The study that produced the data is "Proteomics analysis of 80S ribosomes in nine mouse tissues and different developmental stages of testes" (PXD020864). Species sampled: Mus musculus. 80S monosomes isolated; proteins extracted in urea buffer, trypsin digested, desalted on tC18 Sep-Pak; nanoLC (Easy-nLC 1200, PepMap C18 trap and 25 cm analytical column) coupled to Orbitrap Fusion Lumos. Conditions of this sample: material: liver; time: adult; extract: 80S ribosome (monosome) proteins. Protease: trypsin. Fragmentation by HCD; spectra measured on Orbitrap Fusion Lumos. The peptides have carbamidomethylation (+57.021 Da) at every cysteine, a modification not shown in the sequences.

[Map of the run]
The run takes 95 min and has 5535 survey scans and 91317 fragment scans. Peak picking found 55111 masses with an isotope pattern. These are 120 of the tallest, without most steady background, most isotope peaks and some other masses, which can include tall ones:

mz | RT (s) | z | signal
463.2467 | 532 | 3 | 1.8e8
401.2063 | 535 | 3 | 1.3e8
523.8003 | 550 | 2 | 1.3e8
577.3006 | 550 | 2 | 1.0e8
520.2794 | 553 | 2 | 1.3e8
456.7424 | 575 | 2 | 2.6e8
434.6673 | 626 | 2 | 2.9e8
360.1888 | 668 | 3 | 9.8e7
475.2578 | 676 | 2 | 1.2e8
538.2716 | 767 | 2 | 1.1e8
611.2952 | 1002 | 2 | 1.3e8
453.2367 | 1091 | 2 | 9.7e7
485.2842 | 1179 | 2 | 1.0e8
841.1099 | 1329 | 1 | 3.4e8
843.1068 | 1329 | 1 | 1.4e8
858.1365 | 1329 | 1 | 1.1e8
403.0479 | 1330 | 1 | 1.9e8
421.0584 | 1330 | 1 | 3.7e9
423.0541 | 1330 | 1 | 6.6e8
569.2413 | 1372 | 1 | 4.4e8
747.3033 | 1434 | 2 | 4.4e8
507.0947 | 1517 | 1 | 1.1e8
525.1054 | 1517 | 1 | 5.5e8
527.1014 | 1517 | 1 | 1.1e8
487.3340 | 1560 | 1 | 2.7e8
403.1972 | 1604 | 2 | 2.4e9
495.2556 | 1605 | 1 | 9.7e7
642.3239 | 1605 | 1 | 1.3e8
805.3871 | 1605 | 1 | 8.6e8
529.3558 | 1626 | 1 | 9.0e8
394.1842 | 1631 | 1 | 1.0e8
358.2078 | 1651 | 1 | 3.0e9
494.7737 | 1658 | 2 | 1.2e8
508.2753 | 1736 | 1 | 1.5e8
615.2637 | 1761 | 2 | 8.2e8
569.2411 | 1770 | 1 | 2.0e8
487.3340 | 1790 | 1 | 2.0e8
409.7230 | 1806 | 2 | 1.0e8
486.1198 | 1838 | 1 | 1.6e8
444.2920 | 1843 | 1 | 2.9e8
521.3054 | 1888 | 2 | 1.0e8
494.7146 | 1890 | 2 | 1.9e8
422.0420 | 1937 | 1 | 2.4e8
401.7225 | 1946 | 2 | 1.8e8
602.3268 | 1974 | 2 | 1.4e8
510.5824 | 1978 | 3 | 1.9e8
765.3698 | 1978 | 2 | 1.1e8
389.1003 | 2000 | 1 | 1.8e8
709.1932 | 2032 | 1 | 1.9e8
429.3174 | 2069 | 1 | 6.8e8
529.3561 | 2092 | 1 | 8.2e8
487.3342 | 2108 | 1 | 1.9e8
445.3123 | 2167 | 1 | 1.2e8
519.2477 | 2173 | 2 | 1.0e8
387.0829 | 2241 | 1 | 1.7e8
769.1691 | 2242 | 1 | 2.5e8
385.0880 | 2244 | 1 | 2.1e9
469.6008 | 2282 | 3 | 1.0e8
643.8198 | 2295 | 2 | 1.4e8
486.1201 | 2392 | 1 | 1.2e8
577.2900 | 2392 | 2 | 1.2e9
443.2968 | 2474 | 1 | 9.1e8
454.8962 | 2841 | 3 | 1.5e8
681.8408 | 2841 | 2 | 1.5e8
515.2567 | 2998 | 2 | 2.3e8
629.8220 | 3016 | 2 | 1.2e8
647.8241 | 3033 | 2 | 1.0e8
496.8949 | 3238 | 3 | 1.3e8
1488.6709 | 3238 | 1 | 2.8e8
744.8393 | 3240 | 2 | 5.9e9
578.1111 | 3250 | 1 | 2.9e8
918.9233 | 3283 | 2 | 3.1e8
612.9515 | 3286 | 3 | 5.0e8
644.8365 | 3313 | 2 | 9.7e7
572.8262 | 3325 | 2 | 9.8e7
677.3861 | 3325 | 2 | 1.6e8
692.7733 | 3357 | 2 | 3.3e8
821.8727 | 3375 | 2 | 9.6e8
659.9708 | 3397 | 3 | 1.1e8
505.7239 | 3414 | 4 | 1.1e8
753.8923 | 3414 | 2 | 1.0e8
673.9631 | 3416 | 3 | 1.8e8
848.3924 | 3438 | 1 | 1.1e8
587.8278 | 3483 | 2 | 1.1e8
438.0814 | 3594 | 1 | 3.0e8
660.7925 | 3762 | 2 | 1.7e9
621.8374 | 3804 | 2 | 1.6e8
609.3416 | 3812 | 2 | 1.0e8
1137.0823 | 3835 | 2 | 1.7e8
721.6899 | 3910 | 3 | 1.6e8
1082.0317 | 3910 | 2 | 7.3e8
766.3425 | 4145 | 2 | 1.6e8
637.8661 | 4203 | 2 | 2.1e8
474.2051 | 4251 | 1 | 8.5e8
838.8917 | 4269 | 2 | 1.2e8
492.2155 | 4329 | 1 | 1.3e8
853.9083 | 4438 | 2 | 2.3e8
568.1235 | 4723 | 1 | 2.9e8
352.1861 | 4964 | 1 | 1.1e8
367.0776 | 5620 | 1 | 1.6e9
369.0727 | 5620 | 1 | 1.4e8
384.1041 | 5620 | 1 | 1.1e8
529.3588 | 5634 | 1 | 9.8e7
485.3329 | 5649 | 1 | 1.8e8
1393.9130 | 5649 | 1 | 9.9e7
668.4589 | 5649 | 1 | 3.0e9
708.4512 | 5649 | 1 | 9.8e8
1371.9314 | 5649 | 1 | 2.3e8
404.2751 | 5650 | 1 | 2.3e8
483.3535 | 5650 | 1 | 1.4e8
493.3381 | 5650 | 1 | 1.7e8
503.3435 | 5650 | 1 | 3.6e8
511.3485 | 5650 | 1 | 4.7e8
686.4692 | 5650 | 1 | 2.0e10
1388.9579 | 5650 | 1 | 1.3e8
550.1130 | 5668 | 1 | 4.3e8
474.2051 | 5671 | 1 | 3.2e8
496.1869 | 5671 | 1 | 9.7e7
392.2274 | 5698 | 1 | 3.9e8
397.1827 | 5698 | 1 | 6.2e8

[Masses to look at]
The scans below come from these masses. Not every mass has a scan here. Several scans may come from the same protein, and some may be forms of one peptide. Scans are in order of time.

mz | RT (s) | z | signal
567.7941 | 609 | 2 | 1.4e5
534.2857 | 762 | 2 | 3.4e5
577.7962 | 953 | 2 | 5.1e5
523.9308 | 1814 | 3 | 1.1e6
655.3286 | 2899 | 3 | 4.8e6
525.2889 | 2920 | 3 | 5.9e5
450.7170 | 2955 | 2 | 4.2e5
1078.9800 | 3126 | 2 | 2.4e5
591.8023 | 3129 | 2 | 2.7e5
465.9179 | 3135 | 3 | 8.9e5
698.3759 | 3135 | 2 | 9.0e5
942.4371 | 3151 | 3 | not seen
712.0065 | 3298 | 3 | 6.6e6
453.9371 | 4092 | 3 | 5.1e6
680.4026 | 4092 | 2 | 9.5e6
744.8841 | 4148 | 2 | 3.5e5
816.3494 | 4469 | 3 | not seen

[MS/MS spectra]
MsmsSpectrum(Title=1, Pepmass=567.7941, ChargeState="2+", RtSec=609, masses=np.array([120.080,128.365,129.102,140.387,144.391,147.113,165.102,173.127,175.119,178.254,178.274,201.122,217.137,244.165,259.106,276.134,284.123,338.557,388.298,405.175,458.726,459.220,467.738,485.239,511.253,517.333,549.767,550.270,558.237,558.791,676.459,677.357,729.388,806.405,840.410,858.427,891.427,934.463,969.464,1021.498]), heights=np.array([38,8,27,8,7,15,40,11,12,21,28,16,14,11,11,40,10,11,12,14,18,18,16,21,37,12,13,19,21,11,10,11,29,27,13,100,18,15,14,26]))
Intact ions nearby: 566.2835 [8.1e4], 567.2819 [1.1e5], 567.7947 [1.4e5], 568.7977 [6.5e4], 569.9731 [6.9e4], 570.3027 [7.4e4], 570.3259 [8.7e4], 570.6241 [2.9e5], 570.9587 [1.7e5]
Top hit: LSQECEKLK
Match confidence: firm, 99%
Runners-up: n/a
Labelled peaks: {"147.113": "y1", "388.298": "y3", "517.333": "y4", "677.357": "y5", "806.405": "y6", "934.463": "y7", "467.738": "y7++", "1021.498": "y8", "511.253": "y8++", "201.122": "b2", "129.102": "y1-H2O", "458.726": "y7-H2O++", "459.220": "y7-NH3++", "173.127": "a2", "558.791": "p-H2O++"}

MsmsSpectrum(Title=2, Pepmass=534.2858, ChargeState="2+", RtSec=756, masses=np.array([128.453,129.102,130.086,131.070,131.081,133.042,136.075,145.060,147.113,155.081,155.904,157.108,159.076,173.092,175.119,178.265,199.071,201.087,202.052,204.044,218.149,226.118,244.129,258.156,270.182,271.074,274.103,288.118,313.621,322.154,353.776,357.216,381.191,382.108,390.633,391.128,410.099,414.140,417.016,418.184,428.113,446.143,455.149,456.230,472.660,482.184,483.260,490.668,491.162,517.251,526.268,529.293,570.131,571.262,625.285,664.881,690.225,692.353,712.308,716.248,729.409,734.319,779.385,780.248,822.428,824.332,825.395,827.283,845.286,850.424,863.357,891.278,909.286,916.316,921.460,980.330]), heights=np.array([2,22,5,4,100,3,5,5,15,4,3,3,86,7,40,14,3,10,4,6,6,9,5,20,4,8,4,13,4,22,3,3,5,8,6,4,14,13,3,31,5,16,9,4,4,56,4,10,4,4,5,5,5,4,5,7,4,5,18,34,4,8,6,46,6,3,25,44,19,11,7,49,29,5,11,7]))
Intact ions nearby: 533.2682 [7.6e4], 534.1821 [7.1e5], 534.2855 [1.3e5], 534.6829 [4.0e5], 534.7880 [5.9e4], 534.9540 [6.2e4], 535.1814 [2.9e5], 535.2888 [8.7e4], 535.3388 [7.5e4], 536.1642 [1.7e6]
Top hit: RQMIYSAAK
Match confidence: good, 90%
Runners-up: n/a
Labelled peaks: {"147.113": "y1", "218.149": "y2", "456.230": "y8++", "529.293": "b4", "692.353": "b5", "779.385": "b6", "850.424": "b7", "921.460": "b8", "129.102": "y1-H2O", "130.086": "y1-NH3", "381.191": "b6-H2O++", "822.428": "a7", "136.075": "imm(Y)"}

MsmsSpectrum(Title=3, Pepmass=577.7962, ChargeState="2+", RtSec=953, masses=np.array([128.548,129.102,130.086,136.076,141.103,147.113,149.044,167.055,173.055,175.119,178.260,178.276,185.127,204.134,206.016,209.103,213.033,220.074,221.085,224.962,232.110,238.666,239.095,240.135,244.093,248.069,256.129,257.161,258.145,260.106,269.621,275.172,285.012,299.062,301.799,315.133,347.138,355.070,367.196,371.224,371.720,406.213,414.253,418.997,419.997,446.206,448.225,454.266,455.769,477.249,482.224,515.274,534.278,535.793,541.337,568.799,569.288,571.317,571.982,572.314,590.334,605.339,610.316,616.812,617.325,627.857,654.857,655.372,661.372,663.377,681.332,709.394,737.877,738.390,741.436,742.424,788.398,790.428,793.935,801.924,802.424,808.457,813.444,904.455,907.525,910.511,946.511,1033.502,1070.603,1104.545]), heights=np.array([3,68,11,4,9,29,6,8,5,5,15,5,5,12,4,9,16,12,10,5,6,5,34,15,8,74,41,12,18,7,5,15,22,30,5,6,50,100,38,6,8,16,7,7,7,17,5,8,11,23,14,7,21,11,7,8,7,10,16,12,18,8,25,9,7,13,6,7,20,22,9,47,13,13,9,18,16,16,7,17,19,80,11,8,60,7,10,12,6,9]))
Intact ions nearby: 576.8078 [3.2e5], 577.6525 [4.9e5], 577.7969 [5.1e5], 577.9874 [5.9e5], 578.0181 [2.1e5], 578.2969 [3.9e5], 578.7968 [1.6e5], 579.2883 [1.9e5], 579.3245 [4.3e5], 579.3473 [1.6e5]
Top hit: SCVVVKDYGK
Match confidence: firm, 99%
Runners-up: n/a
Labelled peaks: {"147.113": "y1", "204.134": "y2", "367.196": "y3", "482.224": "y4", "610.316": "y5", "709.394": "y6", "808.457": "y7", "907.525": "y8", "454.266": "y8++", "534.278": "y9++", "248.069": "b2", "347.138": "b3", "446.206": "b4", "788.398": "b7", "129.102": "y1-H2O", "130.086": "y1-NH3", "220.074": "a2", "569.288": "p-NH3++", "136.076": "imm(Y)"}

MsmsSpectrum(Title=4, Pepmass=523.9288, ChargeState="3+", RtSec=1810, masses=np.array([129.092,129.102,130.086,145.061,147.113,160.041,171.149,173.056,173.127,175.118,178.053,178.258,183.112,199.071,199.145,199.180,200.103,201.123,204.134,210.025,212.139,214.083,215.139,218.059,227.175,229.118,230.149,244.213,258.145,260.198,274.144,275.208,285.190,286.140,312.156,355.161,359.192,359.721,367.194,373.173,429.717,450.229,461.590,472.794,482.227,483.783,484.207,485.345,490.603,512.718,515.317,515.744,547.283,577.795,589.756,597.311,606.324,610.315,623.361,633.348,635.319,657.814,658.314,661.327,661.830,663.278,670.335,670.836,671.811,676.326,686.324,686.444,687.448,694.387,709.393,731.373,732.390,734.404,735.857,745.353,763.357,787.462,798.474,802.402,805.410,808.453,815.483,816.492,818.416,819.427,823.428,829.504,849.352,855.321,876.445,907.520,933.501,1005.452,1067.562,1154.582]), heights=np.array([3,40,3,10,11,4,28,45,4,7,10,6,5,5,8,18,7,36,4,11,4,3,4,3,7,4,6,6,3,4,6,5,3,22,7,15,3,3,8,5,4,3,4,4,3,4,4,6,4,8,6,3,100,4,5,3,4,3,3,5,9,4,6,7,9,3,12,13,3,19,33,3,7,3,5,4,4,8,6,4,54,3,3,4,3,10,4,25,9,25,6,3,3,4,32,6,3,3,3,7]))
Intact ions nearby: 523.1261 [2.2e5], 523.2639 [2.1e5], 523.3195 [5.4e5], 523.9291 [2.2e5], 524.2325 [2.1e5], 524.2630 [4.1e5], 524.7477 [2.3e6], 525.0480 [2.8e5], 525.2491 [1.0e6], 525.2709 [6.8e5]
Against scan 3, this peptide measures about 415.19 Da heavier. The peaks in common include that scan's y1, y2, y3, y4, y5, y6, y7 and y8.
Top hit: VVGCSCVVVKDYGK
Match confidence: firm, 99%
Runners-up: n/a
Labelled peaks: {"147.113": "y1", "204.134": "y2", "367.194": "y3", "482.227": "y4", "610.315": "y5", "709.393": "y6", "808.453": "y7", "907.520": "y8", "1067.562": "y9", "1154.582": "y10", "577.795": "y10++", "657.814": "y11++", "686.324": "y12++", "735.857": "y13++", "199.145": "b2", "129.102": "y1-H2O", "130.086": "y1-NH3", "171.149": "a2"}

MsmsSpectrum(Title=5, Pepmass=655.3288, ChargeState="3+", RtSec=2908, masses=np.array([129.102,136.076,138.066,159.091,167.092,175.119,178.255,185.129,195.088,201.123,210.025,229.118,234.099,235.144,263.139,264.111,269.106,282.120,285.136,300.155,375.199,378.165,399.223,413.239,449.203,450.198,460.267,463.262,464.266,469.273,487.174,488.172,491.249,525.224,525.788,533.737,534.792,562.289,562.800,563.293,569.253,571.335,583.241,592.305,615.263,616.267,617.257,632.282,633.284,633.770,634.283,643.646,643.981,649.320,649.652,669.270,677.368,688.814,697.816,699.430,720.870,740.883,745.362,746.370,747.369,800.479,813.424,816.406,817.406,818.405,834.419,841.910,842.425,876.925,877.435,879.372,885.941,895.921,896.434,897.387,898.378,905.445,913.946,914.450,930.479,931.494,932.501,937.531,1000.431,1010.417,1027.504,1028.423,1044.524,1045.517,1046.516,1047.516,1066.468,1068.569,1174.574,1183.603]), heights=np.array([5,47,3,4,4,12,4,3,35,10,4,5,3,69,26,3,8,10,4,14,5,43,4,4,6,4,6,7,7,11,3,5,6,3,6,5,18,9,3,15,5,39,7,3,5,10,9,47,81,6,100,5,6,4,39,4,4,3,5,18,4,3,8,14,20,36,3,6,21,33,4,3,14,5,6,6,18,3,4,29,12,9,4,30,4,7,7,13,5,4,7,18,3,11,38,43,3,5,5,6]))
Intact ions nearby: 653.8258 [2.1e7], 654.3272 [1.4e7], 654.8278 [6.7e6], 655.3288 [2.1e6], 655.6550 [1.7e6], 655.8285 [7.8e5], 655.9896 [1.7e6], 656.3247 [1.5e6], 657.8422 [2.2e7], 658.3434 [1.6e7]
Top hit: HGSWGSGLNMHTKPWIR
Match confidence: firm, 99%
Runners-up: n/a
Labelled peaks: {"175.119": "y1", "571.335": "y4", "699.430": "y5", "800.479": "y6", "937.531": "y7", "469.273": "y7++", "1068.569": "y8", "534.792": "y8++", "913.946": "y16++", "195.088": "b2", "282.120": "b3", "525.224": "b5", "669.270": "b7", "633.284": "b12++", "460.267": "y7-H2O++", "525.788": "y8-H2O++", "876.925": "y15-NH3++", "905.445": "y16-NH3++", "264.111": "b3-H2O", "879.372": "b9-NH3", "1010.417": "b10-NH3", "688.814": "b13-NH3++", "167.092": "a2", "649.320": "p-H2O+++", "649.652": "p-NH3+++", "159.091": "imm(W)", "877.435": "y15-NH3++ iso1"}

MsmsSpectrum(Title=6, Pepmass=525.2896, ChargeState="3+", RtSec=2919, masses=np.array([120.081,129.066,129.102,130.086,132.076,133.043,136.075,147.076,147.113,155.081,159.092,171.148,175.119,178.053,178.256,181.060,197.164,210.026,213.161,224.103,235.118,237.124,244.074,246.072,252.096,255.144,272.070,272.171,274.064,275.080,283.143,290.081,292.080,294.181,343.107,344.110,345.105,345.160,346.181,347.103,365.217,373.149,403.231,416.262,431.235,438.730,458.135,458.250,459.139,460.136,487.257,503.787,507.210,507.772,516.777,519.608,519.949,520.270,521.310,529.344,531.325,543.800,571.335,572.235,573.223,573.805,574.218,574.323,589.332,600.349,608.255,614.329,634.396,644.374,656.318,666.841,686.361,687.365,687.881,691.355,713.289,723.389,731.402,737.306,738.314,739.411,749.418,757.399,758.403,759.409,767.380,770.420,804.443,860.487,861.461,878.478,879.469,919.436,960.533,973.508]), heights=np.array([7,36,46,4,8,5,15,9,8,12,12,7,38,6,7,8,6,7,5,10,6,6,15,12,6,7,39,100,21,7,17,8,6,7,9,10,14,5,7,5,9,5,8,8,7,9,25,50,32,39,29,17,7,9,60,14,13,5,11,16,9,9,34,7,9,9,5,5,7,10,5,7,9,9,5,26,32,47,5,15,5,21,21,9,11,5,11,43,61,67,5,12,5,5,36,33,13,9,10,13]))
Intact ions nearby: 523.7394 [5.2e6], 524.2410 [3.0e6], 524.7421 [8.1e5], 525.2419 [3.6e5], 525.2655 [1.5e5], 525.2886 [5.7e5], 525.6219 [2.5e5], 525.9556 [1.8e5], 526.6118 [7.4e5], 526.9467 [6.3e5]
Top hit: KLGEWVGLCKIDR
Match confidence: good, 90%
Runners-up: n/a
Labelled peaks: {"175.119": "y1", "403.231": "y3", "531.325": "y4", "691.355": "y5", "346.181": "y5++", "804.443": "y6", "861.461": "y7", "431.235": "y7++", "960.533": "y8", "573.805": "y9++", "666.841": "y11++", "723.389": "y12++", "614.329": "b5", "770.420": "b7", "519.608": "p-NH3+++", "133.043": "imm(C(cam))", "159.092": "imm(W)"}

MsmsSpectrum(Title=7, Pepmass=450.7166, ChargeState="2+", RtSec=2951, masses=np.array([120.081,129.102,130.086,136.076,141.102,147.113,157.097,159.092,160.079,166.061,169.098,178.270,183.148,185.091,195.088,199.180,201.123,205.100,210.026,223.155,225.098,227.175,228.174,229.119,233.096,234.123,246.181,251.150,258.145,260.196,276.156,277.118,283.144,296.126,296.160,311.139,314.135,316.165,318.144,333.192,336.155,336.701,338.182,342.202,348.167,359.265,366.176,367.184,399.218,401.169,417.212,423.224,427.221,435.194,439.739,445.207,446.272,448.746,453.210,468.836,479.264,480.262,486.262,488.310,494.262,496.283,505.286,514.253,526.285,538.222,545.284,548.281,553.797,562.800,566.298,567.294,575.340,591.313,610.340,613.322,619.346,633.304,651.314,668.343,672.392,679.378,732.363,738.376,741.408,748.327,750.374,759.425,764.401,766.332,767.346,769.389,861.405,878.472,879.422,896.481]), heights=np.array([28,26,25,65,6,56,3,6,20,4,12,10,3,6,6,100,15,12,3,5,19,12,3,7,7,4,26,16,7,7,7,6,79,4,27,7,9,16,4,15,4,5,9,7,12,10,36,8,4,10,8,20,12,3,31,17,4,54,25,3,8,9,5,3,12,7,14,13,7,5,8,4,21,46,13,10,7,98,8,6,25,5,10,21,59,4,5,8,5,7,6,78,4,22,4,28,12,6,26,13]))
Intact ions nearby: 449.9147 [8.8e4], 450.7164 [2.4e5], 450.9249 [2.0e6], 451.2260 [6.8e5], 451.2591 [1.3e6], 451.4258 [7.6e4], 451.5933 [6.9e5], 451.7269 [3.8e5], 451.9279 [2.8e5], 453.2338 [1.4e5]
Top hit: MTTSFWK
Match confidence: good, 90%
Runners-up: n/a
Labelled peaks: {"147.113": "y1", "333.192": "y2", "480.262": "y3", "567.294": "y4", "668.343": "y5", "769.389": "y6", "233.096": "b2", "129.102": "y1-H2O", "130.086": "y1-NH3", "316.165": "y2-NH3", "651.314": "y5-NH3", "205.100": "a2", "120.081": "imm(F)", "159.092": "imm(W)"}

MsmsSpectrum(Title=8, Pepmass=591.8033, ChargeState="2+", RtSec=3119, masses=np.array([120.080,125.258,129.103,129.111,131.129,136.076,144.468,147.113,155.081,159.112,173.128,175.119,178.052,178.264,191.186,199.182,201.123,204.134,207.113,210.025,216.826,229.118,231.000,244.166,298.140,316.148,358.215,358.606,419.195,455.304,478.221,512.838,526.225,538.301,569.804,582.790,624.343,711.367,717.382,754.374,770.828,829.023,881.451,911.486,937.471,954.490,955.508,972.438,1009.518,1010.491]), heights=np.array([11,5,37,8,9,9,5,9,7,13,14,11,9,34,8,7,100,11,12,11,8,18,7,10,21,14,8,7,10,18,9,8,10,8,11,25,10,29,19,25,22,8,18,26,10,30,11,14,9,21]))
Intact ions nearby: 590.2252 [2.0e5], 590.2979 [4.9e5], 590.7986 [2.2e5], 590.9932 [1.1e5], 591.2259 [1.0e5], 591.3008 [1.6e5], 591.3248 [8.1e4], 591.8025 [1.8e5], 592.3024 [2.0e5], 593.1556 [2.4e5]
Top hit: DISLSEYK[+43.0058]GK
Match confidence: good, 90%
Runners-up: n/a
Labelled peaks: {"147.113": "y1", "204.134": "y2", "538.301": "y4", "754.374": "y6", "954.490": "y8", "229.118": "b2", "316.148": "b3", "129.103": "y1-H2O", "937.471": "y8-NH3", "298.140": "b3-H2O", "201.123": "a2", "136.076": "imm(Y)"}

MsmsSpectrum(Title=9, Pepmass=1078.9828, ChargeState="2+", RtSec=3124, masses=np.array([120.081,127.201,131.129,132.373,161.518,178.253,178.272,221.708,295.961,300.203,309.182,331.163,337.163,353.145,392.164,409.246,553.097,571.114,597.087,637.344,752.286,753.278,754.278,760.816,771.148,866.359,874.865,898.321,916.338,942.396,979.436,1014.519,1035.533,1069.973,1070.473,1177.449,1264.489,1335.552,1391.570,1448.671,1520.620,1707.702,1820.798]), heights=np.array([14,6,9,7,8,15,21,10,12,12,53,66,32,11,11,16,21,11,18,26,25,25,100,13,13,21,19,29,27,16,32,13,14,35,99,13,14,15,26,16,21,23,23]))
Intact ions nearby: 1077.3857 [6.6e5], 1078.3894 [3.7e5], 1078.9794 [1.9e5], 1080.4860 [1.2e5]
Top hit: QAHLCVLASNCDEPMYVK, carrying a sodium ion in place of a proton (+21.982 Da) at an undetermined site
Match confidence: good, 90%
Runners-up: n/a
Labelled peaks: {"409.246": "y3", "637.344": "y5", "1177.449": "y9", "1264.489": "y10", "1335.552": "y11", "1707.702": "y14", "1820.798": "y15", "979.436": "y16++", "337.163": "b3", "1391.570": "b12", "1520.620": "b13", "760.816": "b13++", "874.865": "b15++", "866.359": "b15-NH3++", "1069.973": "p-H2O++", "1070.473": "p-NH3++", "392.164": "internal-PMY"}

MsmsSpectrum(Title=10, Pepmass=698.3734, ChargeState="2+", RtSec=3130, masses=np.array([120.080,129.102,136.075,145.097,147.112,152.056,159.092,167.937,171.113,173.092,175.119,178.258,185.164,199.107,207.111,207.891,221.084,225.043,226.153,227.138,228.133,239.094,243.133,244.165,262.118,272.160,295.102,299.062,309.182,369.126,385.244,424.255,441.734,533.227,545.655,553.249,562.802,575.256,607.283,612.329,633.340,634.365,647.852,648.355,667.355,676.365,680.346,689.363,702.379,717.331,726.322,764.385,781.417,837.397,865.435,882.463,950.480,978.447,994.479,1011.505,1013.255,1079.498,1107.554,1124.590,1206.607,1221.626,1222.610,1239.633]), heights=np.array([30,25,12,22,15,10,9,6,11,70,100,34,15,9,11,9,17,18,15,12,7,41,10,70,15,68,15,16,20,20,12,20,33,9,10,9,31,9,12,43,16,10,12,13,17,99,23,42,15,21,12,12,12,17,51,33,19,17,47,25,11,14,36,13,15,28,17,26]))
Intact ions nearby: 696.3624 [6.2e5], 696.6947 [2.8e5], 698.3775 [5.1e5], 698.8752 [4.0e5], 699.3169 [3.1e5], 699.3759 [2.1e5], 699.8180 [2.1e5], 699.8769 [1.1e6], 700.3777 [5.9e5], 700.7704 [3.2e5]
Top hit: TAVLETMTAFRR
Match confidence: firm, 99%
Runners-up: n/a
Labelled peaks: {"175.119": "y1", "781.417": "y6", "882.463": "y7", "441.734": "y7++", "1011.505": "y8", "1124.590": "y9", "562.802": "y9++", "612.329": "y10++", "647.852": "y11++", "173.092": "b2", "272.160": "b3", "385.244": "b4", "1221.626": "b11", "633.340": "y5-NH3", "764.385": "y6-NH3", "865.435": "y7-NH3", "994.479": "y8-NH3", "1107.554": "y9-NH3", "145.097": "a2", "244.165": "a3", "689.363": "p-H2O++", "171.113": "internal-AV", "243.133": "internal-LE", "120.080": "imm(F)", "648.355": "y11++ iso1"}

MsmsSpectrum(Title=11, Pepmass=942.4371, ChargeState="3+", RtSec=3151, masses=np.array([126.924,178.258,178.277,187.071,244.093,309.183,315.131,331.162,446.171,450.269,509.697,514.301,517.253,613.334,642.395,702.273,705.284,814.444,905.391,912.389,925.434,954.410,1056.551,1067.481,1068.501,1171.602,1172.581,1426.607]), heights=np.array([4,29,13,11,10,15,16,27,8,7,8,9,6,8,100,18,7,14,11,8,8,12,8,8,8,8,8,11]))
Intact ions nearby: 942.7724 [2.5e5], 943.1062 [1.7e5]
Top hit: DAQMVHSNALNEDTQDELGDPRLEK
Match confidence: good, 90%
Runners-up: n/a
Labelled peaks: {"642.395": "y5", "814.444": "y7", "1171.602": "y10", "187.071": "b2", "315.131": "b3", "446.171": "b4", "954.410": "b9", "244.093": "internal-NE"}

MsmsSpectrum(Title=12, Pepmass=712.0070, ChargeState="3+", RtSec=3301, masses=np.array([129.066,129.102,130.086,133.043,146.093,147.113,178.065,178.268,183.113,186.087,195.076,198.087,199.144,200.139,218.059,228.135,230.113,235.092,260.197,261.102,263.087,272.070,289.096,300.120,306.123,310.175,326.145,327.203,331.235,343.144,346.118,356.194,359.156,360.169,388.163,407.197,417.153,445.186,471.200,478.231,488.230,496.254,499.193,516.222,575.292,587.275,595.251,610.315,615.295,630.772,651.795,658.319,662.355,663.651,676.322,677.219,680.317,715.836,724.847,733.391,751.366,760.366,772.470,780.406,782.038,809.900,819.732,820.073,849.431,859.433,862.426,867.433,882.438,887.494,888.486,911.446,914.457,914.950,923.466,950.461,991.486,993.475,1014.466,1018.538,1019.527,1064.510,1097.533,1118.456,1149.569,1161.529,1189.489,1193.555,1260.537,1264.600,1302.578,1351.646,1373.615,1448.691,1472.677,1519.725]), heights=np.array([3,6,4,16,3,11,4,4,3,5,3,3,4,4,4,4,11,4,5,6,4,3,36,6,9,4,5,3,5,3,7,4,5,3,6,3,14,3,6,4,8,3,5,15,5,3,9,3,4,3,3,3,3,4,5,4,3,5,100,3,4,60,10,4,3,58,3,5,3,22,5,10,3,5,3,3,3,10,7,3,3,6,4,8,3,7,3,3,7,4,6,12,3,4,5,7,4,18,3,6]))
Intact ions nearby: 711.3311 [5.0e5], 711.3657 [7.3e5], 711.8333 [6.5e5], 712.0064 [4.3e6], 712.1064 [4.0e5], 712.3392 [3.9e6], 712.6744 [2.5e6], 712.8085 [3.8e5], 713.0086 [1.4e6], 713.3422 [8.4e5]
Top hit: AGCQVVAPSDMMDGRVEAIK
Match confidence: firm, 99%
Runners-up: n/a
Labelled peaks: {"147.113": "y1", "260.197": "y2", "331.235": "y3", "772.470": "y7", "887.494": "y8", "1018.538": "y9", "1149.569": "y10", "575.292": "y10++", "1264.600": "y11", "1351.646": "y12", "676.322": "y12++", "1448.691": "y13", "724.847": "y13++", "1519.725": "y14", "760.366": "y14++", "809.900": "y15++", "859.433": "y16++", "923.466": "y17++", "129.066": "b2", "289.096": "b3", "417.153": "b4", "516.222": "b5", "615.295": "b6", "129.102": "y1-H2O", "130.086": "y1-NH3", "715.836": "y13-H2O++", "751.366": "y14-H2O++", "914.457": "y17-H2O++", "914.950": "y17-NH3++", "499.193": "b5-NH3", "261.102": "a3", "488.230": "a5", "199.144": "internal-VV", "200.139": "internal-QV-CO", "218.059": "internal-GC", "228.135": "internal-QV", "235.092": "internal-MM-CO", "263.087": "internal-MM", "300.120": "internal-PSD", "327.203": "internal-QVV", "346.118": "internal-GCQ", "388.163": "internal-CQV", "445.186": "internal-GCQV", "133.043": "imm(C(cam))"}
Another precursor seems to contribute: TQEAMEAALAMEK/2 at m/z 711.83, with b2 230.113, b3 359.156, y3 407.197, y4 478.231, y6 662.355, y7 733.391, y9 993.475, y10 1064.510, y11 1193.555

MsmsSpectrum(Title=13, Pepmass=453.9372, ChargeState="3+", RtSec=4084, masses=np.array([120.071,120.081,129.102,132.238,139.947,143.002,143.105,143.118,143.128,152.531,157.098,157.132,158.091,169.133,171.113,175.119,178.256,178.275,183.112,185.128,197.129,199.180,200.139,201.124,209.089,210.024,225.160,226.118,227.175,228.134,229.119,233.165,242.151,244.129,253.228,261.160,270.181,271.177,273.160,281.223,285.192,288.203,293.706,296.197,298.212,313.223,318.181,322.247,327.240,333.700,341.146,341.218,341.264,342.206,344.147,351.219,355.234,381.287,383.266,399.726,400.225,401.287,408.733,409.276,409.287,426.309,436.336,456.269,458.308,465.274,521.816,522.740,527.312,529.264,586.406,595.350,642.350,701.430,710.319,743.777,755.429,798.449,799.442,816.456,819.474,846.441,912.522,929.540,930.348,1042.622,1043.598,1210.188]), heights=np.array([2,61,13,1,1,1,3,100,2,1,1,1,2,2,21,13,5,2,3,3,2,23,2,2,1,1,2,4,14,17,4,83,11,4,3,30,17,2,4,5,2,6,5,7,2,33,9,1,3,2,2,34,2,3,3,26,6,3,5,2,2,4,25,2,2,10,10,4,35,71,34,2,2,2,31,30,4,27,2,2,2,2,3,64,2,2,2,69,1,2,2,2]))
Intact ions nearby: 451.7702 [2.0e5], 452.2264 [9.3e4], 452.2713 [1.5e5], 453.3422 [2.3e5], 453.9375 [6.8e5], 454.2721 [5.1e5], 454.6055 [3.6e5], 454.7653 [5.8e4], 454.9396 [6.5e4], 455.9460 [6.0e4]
Top hit: GLFIIDDKGILR
Match confidence: firm, 99%
Runners-up: n/a
Labelled peaks: {"175.119": "y1", "288.203": "y2", "401.287": "y3", "458.308": "y4", "586.406": "y5", "293.706": "y5++", "701.430": "y6", "351.219": "y6++", "816.456": "y7", "408.733": "y7++", "929.540": "y8", "465.274": "y8++", "1042.622": "y9", "521.816": "y9++", "595.350": "y10++", "171.113": "b2", "318.181": "b3", "158.091": "y1-NH3", "271.177": "y2-NH3", "285.192": "y5-NH3++", "798.449": "y7-H2O", "399.726": "y7-H2O++", "912.522": "y8-NH3", "456.269": "y8-H2O++", "143.118": "a2", "199.180": "internal-II-CO", "201.124": "internal-ID-CO", "227.175": "internal-II", "229.119": "internal-ID", "233.165": "internal-LF-CO", "244.129": "internal-DK", "261.160": "internal-LF", "344.147": "internal-IDD", "120.081": "imm(F)"}

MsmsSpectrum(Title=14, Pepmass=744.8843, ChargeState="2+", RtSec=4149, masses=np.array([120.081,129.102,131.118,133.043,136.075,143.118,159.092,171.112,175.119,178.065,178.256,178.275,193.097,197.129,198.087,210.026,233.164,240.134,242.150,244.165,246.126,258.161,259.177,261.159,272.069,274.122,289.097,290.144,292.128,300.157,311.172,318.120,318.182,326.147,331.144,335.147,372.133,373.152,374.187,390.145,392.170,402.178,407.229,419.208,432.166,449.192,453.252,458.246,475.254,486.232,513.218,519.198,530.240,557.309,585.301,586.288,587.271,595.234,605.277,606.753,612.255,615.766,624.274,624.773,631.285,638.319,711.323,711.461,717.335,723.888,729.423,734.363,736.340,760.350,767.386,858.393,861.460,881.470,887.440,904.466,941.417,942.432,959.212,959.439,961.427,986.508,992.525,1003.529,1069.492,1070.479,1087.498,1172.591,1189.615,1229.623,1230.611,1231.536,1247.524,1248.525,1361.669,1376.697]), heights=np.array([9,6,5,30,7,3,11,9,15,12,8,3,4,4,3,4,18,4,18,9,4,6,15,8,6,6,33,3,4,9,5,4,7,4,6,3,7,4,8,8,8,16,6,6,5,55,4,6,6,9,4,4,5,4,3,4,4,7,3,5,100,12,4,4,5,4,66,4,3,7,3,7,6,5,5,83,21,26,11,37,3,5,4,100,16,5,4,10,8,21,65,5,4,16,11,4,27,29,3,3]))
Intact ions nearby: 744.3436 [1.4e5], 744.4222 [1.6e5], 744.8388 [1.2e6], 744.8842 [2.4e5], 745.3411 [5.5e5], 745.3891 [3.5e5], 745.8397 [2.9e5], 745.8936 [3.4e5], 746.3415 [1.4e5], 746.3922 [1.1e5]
Top hit: LGEWVGLCK[+43.0058]IDR
Match confidence: tentative, 40%
Runners-up: n/a
Labelled peaks: {"175.119": "y1", "290.144": "y2", "734.363": "y5", "904.466": "y7", "1003.529": "y8", "1189.615": "y9", "171.112": "b2", "300.157": "b3", "486.232": "b4", "585.301": "b5", "557.309": "y4-NH3", "717.335": "y5-NH3", "887.440": "y7-NH3", "986.508": "y8-NH3", "1172.591": "y9-NH3", "143.118": "a2", "133.043": "imm(C(cam))", "159.092": "imm(W)"}

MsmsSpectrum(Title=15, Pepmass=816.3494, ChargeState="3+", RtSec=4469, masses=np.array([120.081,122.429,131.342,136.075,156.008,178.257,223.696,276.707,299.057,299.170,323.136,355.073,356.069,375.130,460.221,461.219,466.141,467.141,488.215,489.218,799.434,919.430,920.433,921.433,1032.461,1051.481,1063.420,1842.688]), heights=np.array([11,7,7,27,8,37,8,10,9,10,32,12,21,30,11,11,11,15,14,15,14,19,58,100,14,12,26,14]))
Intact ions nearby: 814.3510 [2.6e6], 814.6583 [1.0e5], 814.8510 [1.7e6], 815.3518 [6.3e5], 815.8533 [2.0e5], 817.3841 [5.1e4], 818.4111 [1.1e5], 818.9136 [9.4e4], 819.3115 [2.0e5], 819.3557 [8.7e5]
Top hit: unidentified

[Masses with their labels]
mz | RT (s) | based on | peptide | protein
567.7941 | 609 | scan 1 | LSQECEKLK | Hspa4
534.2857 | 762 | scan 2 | RQMIYSAAK | Prrc1
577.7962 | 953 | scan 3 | SCVVVKDYGK | Rps12
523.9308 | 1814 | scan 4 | VVGCSCVVVKDYGK | Rps12
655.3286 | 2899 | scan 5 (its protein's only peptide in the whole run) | HGSWGSGLNMHTKPWIR | Bhmt2 (rests on one peptide)
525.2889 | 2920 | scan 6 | KLGEWVGLCKIDR | Rps12
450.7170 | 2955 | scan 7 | MTTSFWK | Mrpl35
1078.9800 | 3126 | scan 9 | QAHLCVLASNCDEPMYVK with a sodium ion in place of a proton (+21.982 Da); the site is not settled | Rps12
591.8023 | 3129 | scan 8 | DISLSEYK[+43.0058]GK | Prdx1
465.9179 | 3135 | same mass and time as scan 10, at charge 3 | TAVLETMTAFRR | Alad
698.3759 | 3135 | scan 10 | TAVLETMTAFRR | Alad
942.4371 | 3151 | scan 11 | DAQMVHSNALNEDTQDELGDPRLEK | Lrpap1
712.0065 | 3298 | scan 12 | AGCQVVAPSDMMDGRVEAIK | Alad
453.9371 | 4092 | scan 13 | GLFIIDDKGILR | Prdx1
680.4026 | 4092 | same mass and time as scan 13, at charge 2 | GLFIIDDKGILR | Prdx1
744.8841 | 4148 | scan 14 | LGEWVGLCK[+43.0058]IDR (only a guess) | Rps12, if the peptide is right
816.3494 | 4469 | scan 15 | unassigned | -

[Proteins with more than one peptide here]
- Scans 3, 4, 6 and 9: 4 peptides of Small ribosomal subunit protein eS12 (Rps12, P63323). These scans cover residues 46-63, 84-96 and 103-116 of its 132 residues. Scan 14 may belong here too.
- Scans 8 and 13: 2 peptides of Peroxiredoxin-1 (Prdx1, P35700). These scans cover residues 28-37 and 129-140 of its 199 residues.
- Scans 10 and 12: 2 peptides of Delta-aminolevulinic acid dehydratase (Alad, P10518). These scans cover residues 160-179 and 298-309 of its 330 residues.